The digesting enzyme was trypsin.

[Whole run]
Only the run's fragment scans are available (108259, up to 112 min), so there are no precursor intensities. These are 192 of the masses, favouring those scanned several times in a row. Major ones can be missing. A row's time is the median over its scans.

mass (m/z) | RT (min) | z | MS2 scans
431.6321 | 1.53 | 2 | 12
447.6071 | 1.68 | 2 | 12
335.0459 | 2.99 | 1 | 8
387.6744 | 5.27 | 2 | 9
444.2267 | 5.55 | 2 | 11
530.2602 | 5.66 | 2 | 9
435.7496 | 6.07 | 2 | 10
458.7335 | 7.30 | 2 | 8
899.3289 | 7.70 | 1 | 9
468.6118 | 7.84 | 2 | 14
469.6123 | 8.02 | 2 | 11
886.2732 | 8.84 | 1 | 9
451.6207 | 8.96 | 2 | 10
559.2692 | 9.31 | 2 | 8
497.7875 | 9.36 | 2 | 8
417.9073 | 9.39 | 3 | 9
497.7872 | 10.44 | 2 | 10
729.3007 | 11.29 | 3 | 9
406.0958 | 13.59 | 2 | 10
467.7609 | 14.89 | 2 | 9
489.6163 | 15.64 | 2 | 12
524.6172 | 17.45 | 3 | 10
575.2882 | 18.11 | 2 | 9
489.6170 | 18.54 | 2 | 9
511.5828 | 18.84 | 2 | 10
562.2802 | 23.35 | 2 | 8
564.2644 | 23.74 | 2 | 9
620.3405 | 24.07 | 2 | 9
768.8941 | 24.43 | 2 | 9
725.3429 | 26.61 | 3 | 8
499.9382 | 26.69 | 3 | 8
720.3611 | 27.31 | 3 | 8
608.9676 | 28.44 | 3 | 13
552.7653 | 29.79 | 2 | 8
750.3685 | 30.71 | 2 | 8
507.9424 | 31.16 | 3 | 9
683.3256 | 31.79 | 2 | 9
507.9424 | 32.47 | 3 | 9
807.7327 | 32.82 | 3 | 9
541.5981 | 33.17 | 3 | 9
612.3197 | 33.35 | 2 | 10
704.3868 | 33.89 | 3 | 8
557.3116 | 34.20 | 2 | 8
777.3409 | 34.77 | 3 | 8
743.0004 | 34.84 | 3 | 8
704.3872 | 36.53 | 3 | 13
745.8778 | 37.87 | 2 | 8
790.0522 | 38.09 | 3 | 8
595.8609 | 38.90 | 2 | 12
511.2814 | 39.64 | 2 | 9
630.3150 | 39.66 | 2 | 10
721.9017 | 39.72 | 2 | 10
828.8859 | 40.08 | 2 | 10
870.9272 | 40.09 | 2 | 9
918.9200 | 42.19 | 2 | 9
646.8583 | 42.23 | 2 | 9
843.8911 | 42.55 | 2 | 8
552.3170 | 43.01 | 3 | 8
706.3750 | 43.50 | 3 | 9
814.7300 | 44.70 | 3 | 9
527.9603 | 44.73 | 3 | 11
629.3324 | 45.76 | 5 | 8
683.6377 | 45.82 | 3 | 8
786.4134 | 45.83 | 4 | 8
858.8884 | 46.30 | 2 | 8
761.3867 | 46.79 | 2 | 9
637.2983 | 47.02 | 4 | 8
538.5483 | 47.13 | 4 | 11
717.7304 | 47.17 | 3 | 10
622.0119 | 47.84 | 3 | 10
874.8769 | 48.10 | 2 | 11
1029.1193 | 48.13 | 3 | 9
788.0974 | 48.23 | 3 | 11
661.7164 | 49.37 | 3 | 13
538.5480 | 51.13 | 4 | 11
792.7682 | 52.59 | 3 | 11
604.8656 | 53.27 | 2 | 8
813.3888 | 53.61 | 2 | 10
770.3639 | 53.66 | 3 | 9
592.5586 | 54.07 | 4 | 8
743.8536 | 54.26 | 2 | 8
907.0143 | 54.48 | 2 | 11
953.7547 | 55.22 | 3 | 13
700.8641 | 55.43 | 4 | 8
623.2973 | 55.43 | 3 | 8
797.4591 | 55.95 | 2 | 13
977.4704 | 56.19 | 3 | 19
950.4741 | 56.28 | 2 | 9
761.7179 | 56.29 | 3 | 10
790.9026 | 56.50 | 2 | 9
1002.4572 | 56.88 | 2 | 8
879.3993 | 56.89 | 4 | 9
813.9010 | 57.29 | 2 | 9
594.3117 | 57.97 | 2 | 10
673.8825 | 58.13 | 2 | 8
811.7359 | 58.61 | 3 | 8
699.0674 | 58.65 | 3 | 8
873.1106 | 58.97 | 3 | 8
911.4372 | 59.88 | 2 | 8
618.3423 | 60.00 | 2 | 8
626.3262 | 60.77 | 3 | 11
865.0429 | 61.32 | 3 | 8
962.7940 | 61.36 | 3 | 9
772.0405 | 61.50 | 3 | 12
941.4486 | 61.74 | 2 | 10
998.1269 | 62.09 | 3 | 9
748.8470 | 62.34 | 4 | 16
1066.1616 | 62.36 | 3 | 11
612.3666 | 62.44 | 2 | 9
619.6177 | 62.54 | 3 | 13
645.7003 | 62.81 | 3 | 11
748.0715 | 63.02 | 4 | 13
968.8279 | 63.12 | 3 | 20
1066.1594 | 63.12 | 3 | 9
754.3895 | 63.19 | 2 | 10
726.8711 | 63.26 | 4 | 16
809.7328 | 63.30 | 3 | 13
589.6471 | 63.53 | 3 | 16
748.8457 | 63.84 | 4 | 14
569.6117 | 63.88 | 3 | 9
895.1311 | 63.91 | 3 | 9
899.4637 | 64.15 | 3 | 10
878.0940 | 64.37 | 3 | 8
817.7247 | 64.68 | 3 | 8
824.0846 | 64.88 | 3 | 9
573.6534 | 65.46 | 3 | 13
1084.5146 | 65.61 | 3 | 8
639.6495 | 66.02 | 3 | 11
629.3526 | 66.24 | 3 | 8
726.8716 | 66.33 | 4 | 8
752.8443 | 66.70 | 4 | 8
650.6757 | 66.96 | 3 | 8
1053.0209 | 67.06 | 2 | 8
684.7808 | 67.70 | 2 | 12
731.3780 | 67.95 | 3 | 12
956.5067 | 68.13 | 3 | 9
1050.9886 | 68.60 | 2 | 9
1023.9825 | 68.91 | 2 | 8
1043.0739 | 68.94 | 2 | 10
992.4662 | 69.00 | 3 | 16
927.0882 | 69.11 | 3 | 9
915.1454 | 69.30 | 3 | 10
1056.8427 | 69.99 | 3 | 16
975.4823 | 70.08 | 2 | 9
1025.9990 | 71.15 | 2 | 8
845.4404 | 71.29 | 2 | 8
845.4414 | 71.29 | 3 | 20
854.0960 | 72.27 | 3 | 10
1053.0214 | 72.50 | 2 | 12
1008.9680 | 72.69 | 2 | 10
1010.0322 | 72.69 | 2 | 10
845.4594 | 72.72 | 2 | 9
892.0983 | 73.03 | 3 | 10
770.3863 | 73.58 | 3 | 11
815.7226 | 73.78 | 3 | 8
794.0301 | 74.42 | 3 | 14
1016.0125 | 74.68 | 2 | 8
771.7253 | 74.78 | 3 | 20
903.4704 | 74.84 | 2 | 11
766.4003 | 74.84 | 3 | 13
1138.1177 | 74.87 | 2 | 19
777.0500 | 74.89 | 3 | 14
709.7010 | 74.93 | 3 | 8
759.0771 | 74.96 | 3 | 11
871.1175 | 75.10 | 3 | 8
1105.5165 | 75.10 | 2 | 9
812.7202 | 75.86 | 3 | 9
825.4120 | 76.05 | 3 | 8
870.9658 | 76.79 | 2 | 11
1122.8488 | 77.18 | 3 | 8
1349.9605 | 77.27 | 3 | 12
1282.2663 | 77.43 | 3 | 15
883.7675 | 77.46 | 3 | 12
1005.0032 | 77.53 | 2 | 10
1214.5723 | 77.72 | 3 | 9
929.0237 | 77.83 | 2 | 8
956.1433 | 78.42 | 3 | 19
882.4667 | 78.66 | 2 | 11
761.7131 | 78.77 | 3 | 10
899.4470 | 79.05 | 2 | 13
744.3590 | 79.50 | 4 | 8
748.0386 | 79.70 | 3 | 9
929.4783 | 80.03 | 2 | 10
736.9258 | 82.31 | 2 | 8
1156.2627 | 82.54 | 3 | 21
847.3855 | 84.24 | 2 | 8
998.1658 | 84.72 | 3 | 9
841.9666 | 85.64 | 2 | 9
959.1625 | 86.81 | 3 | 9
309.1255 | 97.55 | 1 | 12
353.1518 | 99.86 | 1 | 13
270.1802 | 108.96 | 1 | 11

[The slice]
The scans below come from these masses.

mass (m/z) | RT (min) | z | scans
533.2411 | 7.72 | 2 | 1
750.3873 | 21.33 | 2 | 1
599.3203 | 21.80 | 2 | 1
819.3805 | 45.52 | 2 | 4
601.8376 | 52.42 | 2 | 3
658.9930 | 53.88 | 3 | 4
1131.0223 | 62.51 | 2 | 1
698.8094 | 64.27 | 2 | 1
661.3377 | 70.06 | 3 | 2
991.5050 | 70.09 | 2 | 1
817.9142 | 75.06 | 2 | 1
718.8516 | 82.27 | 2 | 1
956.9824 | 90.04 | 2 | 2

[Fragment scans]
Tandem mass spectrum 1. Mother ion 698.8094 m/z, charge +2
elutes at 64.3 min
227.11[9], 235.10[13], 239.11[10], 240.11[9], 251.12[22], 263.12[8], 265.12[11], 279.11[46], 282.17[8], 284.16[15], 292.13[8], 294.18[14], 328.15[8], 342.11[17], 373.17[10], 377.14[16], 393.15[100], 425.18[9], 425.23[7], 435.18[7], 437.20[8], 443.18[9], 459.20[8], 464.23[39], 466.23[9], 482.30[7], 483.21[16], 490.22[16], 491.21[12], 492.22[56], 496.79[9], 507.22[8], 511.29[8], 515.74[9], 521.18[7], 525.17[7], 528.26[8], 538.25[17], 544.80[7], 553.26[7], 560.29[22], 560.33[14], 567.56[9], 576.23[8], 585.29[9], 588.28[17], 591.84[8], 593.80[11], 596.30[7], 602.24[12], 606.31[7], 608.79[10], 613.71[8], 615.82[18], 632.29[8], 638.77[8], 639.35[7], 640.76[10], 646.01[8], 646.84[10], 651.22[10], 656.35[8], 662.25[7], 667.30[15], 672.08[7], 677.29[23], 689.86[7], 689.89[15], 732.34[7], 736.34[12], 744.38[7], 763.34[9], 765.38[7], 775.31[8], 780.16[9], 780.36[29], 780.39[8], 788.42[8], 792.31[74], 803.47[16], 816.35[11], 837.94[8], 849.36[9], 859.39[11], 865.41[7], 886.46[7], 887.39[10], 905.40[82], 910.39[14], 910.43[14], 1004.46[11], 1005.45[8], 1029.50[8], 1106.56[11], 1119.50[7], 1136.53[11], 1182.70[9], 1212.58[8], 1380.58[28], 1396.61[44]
Ions assigned:
227.11 → y2
328.15 → y3
443.18 → y4
677.29 → y6
792.31 → y7
905.40 → y8
1004.46 → y9
279.11 → b2
393.15 → b3
492.22 → b4
425.18 → y4-H2O
887.39 → y8-H2O
588.28 → b5-NH3
251.12 → a2
464.23 → a4
1396.61 → prec
Best hit: MFNVIDSFDTHA
How sure: near certain

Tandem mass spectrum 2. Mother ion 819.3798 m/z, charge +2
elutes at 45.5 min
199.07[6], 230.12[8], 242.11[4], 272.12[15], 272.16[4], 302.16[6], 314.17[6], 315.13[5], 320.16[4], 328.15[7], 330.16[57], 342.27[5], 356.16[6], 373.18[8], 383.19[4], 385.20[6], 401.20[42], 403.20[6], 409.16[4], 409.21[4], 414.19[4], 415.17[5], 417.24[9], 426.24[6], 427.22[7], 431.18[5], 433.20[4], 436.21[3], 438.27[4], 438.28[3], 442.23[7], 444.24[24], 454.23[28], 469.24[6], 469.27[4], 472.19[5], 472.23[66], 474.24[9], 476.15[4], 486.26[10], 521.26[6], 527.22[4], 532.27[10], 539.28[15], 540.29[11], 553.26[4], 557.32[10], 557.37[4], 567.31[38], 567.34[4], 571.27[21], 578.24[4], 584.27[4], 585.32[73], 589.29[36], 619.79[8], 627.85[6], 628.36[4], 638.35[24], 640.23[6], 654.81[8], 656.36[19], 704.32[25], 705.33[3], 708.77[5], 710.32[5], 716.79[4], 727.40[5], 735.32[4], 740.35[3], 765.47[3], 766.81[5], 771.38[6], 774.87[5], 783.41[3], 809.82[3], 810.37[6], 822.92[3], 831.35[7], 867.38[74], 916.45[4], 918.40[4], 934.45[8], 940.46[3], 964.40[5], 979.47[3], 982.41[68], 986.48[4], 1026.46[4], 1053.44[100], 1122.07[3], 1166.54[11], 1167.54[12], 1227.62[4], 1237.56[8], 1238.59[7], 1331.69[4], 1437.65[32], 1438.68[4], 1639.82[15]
Ions assigned:
417.24 → y3
532.27 → y4
589.29 → y5
704.32 → y6
867.38 → y7
982.41 → y8
1053.44 → y9
527.22 → y9²⁺
1166.54 → y10
1237.56 → y11
654.81 → y12²⁺
1437.65 → y13
330.16 → b3
401.20 → b4
472.23 → b5
585.32 → b6
656.36 → b7
771.38 → b8
934.45 → b9
571.27 → y5-H2O
964.40 → y8-H2O
710.32 → y13-H2O²⁺
383.19 → b4-H2O
454.23 → b5-H2O
567.31 → b6-H2O
638.35 → b7-H2O
916.45 → b9-H2O
302.16 → a3
444.24 → a5
628.36 → a7
810.37 → prec-H2O²⁺
385.20 → int(EAAL)
1167.54 → y10+i
Best hit: TVEAALADYDGDEIR
How sure: near certain

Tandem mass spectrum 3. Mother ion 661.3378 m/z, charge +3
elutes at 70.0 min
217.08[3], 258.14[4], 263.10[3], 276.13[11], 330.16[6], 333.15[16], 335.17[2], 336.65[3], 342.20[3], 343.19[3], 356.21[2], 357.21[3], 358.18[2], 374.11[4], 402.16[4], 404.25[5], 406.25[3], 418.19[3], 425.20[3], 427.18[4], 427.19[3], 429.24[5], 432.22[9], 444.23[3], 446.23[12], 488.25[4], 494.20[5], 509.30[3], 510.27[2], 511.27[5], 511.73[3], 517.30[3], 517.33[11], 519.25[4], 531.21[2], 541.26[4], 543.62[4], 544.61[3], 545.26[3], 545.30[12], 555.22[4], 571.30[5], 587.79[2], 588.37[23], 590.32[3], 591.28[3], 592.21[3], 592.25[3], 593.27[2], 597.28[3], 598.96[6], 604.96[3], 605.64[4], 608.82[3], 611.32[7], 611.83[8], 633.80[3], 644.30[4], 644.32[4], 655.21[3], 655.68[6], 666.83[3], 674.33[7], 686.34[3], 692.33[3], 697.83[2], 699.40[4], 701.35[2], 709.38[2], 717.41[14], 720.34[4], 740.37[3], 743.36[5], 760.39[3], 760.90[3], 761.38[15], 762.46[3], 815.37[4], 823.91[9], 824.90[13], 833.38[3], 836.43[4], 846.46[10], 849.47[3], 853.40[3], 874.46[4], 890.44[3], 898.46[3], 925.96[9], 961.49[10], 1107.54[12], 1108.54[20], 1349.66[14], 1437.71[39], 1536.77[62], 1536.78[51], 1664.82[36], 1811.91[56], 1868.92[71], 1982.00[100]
Ions assigned:
404.25 → y3
517.33 → y4
588.37 → y5
717.41 → y6
846.46 → y7
961.49 → y8
1108.54 → y9
611.32 → y10²⁺
1437.71 → y12
1536.78 → y13
1664.82 → y14
1811.91 → y15
1868.92 → y16
446.23 → b4
545.30 → b5
761.38 → b7
874.46 → b8
699.40 → y6-H2O
666.83 → y11-H2O²⁺
760.39 → y13-NH3²⁺
823.91 → y14-H2O²⁺
925.96 → y16-H2O²⁺
743.36 → b7-H2O
1982.00 → prec
330.16 → int(SEL)
333.15 → int(GFQ)
432.22 → int(GFQV)
611.83 → y10²⁺+i
Best hit: IGFQVSELFDEEALKEK
How sure: near certain

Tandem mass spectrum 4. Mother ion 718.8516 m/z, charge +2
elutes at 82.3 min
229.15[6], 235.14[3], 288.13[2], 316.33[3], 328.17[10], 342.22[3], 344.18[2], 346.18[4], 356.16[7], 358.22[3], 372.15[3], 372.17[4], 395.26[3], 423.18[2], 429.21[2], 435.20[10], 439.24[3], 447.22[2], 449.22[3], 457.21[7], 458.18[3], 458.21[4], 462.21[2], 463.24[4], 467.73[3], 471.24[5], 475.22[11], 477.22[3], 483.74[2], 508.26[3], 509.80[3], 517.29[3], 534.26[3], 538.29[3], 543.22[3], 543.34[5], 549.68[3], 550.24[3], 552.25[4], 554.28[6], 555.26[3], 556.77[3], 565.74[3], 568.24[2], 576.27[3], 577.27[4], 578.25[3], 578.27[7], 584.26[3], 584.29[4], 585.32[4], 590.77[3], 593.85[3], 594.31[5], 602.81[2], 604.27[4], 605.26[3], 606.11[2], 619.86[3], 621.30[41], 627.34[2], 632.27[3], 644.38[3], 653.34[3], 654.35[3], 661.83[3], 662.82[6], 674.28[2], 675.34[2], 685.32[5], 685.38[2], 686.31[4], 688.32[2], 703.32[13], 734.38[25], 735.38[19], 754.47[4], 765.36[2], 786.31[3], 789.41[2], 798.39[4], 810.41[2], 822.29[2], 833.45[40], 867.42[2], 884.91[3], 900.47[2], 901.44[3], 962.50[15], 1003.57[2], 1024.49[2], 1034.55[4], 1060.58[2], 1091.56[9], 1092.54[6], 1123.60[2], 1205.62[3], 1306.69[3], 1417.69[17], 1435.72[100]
Ions assigned:
435.20 → y3
534.26 → y4
621.30 → y5
734.38 → y6
833.45 → y7
962.50 → y8
1091.56 → y9
602.81 → y10²⁺
653.34 → y11²⁺
346.18 → b3
475.22 → b4
604.27 → b5
703.32 → b6
594.31 → y10-NH3²⁺
328.17 → b3-H2O
457.21 → b4-H2O
685.32 → b6-H2O
798.39 → b7-H2O
576.27 → a5
675.34 → a6
372.17 → int(LEE)
471.24 → int(LEEV)
Best hit: MTLEEVISVMER
How sure: very likely
Also possible: MTLEEVIAVM(ox)ER (long shot)

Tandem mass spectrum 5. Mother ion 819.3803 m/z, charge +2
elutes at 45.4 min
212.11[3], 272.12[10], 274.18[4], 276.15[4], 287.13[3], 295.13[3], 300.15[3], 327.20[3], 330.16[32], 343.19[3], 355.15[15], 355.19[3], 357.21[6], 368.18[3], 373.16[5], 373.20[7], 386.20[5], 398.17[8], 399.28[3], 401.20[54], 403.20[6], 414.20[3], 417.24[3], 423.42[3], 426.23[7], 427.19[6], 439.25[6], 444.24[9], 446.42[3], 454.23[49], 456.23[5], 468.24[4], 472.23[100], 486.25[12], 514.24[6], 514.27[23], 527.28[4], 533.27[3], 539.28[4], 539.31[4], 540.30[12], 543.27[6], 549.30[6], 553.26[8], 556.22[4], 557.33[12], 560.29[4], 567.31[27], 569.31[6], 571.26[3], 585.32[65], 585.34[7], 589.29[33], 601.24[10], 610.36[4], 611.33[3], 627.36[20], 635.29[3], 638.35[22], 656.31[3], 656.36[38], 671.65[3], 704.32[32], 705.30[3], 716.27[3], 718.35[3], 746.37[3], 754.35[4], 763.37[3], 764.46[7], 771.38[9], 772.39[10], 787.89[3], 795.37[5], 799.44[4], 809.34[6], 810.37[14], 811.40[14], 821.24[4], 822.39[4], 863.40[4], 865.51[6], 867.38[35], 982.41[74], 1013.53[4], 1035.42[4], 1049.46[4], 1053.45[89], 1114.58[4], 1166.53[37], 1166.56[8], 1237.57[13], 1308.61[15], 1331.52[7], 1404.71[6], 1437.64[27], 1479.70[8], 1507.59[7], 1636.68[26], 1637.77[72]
The same precursor as scan 2 and at about the same time. Shared peaks include scan 2's y5, y6, y7, y8, y9, y10, y11 and y13.
Ions assigned:
417.24 → y3
589.29 → y5
704.32 → y6
867.38 → y7
982.41 → y8
1053.45 → y9
1166.53 → y10
1237.57 → y11
1308.61 → y12
1437.64 → y13
330.16 → b3
401.20 → b4
472.23 → b5
585.32 → b6
656.36 → b7
771.38 → b8
1049.46 → b10
514.27 → y4-H2O
1035.42 → y9-H2O
454.23 → b5-H2O
567.31 → b6-H2O
638.35 → b7-H2O
373.20 → a4
557.33 → a6
810.37 → prec-H2O²⁺
272.12 → int(EAA)
Best hit: TVEAALADYDGDEIR
How sure: near certain

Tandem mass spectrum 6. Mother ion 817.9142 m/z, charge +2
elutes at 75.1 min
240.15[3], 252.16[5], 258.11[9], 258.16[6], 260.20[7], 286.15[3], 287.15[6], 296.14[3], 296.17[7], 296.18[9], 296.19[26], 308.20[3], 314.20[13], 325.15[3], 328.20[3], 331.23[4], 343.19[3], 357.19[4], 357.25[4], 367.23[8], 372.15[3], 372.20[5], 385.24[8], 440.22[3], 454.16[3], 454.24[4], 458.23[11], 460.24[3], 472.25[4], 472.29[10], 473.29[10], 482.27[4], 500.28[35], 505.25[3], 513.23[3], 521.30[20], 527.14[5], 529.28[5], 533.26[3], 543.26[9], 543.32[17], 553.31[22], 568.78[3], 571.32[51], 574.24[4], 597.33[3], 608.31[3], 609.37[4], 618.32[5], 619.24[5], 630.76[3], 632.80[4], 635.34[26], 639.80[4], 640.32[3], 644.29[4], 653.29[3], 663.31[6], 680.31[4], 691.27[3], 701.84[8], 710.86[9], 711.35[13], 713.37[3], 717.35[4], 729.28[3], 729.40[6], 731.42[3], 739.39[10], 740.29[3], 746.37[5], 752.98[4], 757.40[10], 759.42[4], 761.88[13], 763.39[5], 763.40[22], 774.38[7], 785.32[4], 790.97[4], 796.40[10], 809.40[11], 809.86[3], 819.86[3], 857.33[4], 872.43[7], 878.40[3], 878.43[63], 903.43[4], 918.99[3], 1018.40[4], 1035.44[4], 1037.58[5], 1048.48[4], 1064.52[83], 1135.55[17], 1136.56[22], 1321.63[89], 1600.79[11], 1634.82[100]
Ions assigned:
260.20 → y2
521.30 → y4
635.34 → y5
763.40 → y6
878.43 → y7
1064.52 → y8
1135.55 → y9
1321.63 → y10
710.86 → y11²⁺
314.20 → b3
500.28 → b4
571.32 → b5
757.40 → b6
872.43 → b7
618.32 → y5-NH3
746.37 → y6-NH3
701.84 → y11-H2O²⁺
296.19 → b3-H2O
482.27 → b4-H2O
553.31 → b5-H2O
739.39 → b6-H2O
472.29 → a4
729.40 → a6
809.40 → prec-NH3²⁺
1634.82 → prec
357.19 → int(VWA)
458.23 → int(TVWA)
1136.56 → y9+i
Best hit: LTVWAWDQNFNIK
How sure: near certain

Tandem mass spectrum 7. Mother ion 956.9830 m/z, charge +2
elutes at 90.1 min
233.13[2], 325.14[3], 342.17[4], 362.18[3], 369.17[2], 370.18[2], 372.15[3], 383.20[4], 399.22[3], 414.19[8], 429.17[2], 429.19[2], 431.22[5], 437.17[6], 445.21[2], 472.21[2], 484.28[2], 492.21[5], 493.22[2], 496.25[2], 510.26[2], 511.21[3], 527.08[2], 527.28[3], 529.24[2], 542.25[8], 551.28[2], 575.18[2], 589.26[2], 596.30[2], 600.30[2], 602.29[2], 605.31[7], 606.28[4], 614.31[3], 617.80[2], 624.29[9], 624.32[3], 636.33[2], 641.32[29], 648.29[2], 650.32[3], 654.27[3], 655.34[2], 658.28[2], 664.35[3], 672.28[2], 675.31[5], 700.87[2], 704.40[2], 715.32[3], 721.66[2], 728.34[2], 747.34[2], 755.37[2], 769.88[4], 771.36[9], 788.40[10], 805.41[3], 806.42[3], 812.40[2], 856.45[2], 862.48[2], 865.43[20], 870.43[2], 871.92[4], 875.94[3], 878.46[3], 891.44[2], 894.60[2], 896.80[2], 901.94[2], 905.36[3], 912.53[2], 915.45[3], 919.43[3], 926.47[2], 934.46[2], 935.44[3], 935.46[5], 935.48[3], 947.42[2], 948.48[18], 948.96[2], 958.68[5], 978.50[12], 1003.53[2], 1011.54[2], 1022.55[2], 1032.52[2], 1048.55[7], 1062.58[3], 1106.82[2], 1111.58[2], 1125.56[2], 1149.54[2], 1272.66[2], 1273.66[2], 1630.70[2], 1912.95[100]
Ions assigned:
605.31 → y5
865.43 → y7
978.50 → y8
1125.56 → y9
1272.66 → y10
871.92 → y14²⁺
414.19 → b4
542.25 → b5
641.32 → b6
788.40 → b7
935.46 → b8
1048.55 → b9
891.44 → y15-H2O²⁺
771.36 → b7-NH3
948.48 → prec-NH3²⁺
1912.95 → prec
342.17 → int(NQV)
1273.66 → y10+i
Best hit: LGENQVFFLPYLMGER
How sure: near certain

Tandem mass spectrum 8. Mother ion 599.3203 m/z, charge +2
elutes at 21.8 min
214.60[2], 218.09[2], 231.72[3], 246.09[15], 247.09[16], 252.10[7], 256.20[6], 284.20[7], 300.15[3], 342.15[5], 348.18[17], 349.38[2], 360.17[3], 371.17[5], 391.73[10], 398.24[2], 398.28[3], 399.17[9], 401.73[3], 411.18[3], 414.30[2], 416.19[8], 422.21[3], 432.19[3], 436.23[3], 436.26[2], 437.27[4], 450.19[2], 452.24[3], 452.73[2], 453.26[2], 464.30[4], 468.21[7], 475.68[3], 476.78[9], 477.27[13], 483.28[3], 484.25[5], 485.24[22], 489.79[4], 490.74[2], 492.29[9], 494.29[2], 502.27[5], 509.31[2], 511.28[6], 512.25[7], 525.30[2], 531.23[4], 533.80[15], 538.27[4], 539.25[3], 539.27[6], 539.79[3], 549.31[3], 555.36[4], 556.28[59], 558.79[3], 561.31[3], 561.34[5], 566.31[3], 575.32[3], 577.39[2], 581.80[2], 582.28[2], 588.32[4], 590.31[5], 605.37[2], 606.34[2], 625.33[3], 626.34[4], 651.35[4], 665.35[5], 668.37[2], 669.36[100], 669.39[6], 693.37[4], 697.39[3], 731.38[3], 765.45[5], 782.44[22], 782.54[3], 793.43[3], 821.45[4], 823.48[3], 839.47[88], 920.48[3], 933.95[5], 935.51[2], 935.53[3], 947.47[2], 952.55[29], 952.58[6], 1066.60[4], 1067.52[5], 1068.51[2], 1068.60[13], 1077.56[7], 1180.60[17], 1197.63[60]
Ions assigned:
348.18 → y3
485.24 → y4
556.28 → y5
669.36 → y6
782.44 → y7
391.73 → y7²⁺
839.47 → y8
952.55 → y9
476.78 → y9²⁺
1066.60 → y10
533.80 → y10²⁺
246.09 → b2
416.19 → b4
468.21 → y4-NH3
538.27 → y5-H2O
539.25 → y5-NH3
651.35 → y6-H2O
821.45 → y8-H2O
935.53 → y9-NH3
342.15 → b3-NH3
399.17 → b4-NH3
512.25 → b5-NH3
625.33 → b6-NH3
947.47 → b9-NH3
590.31 → prec-H2O²⁺
1197.63 → prec
398.24 → int(NLGI)
436.23 → int(IAHN)
Best hit: MNLGIIAHNSK
How sure: near certain

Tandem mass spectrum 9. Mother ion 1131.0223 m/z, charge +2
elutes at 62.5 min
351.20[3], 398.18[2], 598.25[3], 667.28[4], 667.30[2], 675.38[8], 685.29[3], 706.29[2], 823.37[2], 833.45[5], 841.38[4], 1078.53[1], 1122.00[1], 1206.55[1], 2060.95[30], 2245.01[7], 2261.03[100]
Ions assigned:
351.20 → y3
675.38 → y6
833.45 → y8
1206.55 → y11
2060.95 → y19
598.25 → b5
685.29 → b6
841.38 → b8
667.28 → b6-H2O
823.37 → b8-H2O
1122.00 → prec-H2O²⁺
398.18 → int(PWN)
Best hit: EAPWNSGVDVEEDGTPNIGFK
How sure: very likely

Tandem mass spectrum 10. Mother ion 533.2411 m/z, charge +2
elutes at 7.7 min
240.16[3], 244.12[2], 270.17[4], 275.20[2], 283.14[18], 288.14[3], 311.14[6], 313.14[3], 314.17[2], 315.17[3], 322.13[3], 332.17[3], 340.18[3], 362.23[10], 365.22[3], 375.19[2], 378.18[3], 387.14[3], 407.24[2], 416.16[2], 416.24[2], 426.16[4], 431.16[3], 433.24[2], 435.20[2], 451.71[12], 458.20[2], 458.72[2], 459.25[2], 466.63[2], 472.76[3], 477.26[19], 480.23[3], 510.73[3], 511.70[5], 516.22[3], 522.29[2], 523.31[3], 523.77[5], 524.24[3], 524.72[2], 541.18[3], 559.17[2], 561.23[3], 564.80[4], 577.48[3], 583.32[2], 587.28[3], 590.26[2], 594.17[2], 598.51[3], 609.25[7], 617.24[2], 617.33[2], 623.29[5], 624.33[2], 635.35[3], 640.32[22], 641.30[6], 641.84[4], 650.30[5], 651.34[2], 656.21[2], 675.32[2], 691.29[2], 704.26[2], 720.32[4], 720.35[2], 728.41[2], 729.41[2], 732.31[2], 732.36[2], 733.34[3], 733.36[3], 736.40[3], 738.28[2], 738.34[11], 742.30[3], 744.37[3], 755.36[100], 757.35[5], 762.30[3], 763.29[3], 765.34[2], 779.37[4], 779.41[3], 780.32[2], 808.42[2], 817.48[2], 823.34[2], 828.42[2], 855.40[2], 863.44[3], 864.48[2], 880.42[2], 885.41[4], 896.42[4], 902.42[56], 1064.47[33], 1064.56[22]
Ions assigned:
275.20 → y2
362.23 → y3
477.26 → y4
640.32 → y5
755.36 → y6
378.18 → y6²⁺
902.42 → y7
451.71 → y7²⁺
311.14 → b2
426.16 → b3
704.26 → b5
459.25 → y4-H2O
623.29 → y5-NH3
738.34 → y6-NH3
885.41 → y7-NH3
283.14 → a2
524.24 → prec-H2O²⁺
541.18 → int(FDYD)
Best hit: YFDYDSKK
How sure: near certain

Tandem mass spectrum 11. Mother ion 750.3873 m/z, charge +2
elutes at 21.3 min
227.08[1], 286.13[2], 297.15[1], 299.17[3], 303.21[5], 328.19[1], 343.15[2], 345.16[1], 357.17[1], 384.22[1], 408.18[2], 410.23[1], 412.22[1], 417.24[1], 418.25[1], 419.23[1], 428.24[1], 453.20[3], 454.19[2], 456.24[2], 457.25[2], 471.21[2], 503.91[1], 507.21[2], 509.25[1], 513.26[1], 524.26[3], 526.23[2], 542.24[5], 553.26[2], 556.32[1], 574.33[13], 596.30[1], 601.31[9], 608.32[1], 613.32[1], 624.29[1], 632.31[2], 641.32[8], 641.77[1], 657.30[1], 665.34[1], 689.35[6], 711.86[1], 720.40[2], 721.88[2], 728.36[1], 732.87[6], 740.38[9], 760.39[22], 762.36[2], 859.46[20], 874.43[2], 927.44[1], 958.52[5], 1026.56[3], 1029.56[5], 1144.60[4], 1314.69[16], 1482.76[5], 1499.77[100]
Ions assigned:
303.21 → y2
574.33 → y5
689.35 → y6
760.39 → y7
859.46 → y8
958.52 → y9
1029.56 → y10
1144.60 → y11
601.31 → y12²⁺
1314.69 → y13
721.88 → y14²⁺
299.17 → b3
471.21 → b5
542.24 → b6
641.32 → b7
740.38 → b8
556.32 → y5-H2O
453.20 → b5-H2O
454.19 → b5-NH3
624.29 → b7-NH3
613.32 → a7
1499.77 → prec
357.17 → int(LGDA)
Best hit: GQLGDAVVADGVDKR
How sure: near certain

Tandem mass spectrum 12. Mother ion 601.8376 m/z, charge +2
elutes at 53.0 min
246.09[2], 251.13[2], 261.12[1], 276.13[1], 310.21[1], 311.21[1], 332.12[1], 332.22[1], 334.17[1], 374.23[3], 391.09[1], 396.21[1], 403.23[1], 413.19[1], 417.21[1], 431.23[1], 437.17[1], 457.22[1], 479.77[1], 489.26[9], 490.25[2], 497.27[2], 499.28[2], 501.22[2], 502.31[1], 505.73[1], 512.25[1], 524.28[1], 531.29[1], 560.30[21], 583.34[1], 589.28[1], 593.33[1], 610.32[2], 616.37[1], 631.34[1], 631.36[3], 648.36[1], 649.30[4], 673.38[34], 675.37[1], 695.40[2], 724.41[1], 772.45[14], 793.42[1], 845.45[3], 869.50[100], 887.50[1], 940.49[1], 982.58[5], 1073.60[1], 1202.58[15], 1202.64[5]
Ions assigned:
374.23 → y4
489.26 → y5
560.30 → y6
673.38 → y7
772.45 → y8
869.50 → y9
982.58 → y10
334.17 → b3
431.23 → b4
403.23 → a4
593.33 → prec-NH3²⁺
310.21 → int(IPV)
Best hit: YGIPVIADGGIK
How sure: near certain

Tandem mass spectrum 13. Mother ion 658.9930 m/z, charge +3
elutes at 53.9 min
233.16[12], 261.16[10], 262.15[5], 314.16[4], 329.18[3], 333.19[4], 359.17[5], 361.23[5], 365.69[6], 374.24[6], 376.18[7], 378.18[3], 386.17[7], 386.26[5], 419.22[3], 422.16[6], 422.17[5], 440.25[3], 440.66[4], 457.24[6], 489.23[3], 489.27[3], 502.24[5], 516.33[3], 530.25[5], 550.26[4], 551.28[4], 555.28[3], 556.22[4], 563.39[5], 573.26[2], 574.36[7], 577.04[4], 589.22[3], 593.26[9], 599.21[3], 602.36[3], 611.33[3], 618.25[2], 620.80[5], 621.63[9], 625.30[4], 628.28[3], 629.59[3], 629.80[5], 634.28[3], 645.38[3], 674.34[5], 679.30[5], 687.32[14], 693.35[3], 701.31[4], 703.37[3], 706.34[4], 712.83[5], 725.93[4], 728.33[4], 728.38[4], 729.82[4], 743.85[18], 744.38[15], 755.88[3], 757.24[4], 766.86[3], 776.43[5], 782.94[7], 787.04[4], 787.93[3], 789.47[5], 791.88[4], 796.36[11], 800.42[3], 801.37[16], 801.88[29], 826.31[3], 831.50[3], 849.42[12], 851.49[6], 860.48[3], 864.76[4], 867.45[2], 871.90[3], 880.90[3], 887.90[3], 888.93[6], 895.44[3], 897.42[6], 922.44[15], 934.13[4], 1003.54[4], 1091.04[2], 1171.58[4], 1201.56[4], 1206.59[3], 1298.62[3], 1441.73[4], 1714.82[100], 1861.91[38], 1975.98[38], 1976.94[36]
Ions assigned:
422.17 → y3
550.26 → y4
776.43 → y6
457.24 → y7²⁺
629.80 → y10²⁺
687.32 → y11²⁺
743.85 → y12²⁺
801.37 → y13²⁺
1714.82 → y14
1861.91 → y15
261.16 → b2
374.24 → b3
489.27 → b4
602.36 → b5
620.80 → y10-H2O²⁺
849.42 → y14-NH3²⁺
922.44 → y15-H2O²⁺
233.16 → a2
574.36 → a5
376.18 → int(FLD)
Best hit: IFLDIDDETHIIKDC(cam)K
How sure: near certain

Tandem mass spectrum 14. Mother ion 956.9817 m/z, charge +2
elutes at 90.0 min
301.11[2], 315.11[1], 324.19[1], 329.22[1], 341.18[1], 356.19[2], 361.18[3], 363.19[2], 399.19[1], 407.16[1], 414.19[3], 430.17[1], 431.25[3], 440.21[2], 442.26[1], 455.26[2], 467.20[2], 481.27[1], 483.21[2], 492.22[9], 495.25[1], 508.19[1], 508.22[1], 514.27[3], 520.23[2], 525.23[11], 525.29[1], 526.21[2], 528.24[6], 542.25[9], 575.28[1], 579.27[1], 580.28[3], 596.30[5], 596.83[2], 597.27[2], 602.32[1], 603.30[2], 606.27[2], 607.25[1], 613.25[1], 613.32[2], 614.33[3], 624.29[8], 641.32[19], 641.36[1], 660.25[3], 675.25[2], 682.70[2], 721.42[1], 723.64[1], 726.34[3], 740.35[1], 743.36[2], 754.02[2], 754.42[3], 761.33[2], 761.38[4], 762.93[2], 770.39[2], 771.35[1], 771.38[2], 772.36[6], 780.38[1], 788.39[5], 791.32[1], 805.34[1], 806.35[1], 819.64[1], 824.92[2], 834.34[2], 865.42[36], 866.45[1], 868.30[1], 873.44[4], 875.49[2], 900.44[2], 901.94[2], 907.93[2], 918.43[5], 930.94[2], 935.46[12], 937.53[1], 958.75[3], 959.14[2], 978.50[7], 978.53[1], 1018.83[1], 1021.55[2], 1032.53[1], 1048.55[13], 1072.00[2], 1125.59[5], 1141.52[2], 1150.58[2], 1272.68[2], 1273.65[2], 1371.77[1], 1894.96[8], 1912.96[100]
The same precursor as scan 7 and at about the same time. The peaks in common include that scan's b5, b6, b7, b8, b9, y7, y8 and y9.
Ions assigned:
361.18 → y3
492.22 → y4
865.42 → y7
978.50 → y8
1125.59 → y9
900.44 → y15²⁺
542.25 → b5
641.32 → b6
788.39 → b7
935.46 → b8
1048.55 → b9
525.23 → b5-NH3
624.29 → b6-NH3
770.39 → b7-H2O
771.35 → b7-NH3
918.43 → b8-NH3
1912.96 → prec
301.11 → int(GEN)
Best hit: LGENQVFFLPYLMGER
How sure: near certain

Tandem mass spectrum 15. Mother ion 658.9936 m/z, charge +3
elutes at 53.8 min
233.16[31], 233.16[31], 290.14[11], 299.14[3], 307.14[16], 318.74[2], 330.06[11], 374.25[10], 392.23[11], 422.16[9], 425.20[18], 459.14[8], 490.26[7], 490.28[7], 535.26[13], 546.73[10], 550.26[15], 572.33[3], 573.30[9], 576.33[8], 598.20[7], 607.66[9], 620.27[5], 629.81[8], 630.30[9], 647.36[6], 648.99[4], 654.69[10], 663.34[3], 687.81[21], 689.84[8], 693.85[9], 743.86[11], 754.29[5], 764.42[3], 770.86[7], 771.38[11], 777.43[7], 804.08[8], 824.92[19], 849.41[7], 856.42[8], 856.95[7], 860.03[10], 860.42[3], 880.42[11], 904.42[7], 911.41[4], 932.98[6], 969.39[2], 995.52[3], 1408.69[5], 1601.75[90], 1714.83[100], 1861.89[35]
Same precursor as scan 13 and at about the same time. Shared peaks include that scan's b3, y3, y4, y10²⁺, y12²⁺, y14 and y15.
Ions assigned:
307.14 → y2
422.16 → y3
550.26 → y4
663.34 → y5
629.81 → y10²⁺
743.86 → y12²⁺
1601.75 → y13
1714.83 → y14
1861.89 → y15
374.25 → b3
777.43 → b13²⁺
849.41 → y14-NH3²⁺
233.16 → a2
Best hit: IFLDIDDETHIIKDC(cam)K
How sure: near certain

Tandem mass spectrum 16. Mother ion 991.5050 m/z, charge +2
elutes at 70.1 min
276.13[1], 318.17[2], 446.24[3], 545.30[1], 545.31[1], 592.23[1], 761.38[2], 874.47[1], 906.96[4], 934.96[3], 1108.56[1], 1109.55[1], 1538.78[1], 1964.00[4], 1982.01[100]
The same neutral mass as scan 3, at another charge and at about the same time. Shared peaks include scan 3's b4, b5, b7, b8 and y9.
Ions assigned:
1108.56 → y9
934.96 → y16²⁺
446.24 → b4
545.31 → b5
761.38 → b7
874.47 → b8
1982.01 → prec
1109.55 → y9+i
Best hit: IGFQVSELFDEEALKEK
How sure: very likely

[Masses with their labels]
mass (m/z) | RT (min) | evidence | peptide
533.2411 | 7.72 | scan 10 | YFDYDSKK
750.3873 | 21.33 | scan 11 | GQLGDAVVADGVDKR
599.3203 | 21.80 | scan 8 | MNLGIIAHNSK
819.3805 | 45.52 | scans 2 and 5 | TVEAALADYDGDEIR
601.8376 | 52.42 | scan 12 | YGIPVIADGGIK
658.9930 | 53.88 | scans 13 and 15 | IFLDIDDETHIIKDC(cam)K
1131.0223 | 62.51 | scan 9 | EAPWNSGVDVEEDGTPNIGFK
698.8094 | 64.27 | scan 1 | MFNVIDSFDTHA
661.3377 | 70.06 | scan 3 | IGFQVSELFDEEALKEK
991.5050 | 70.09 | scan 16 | IGFQVSELFDEEALKEK
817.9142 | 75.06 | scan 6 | LTVWAWDQNFNIK
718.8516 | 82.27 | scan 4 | MTLEEVISVMER
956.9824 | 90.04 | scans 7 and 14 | LGENQVFFLPYLMGER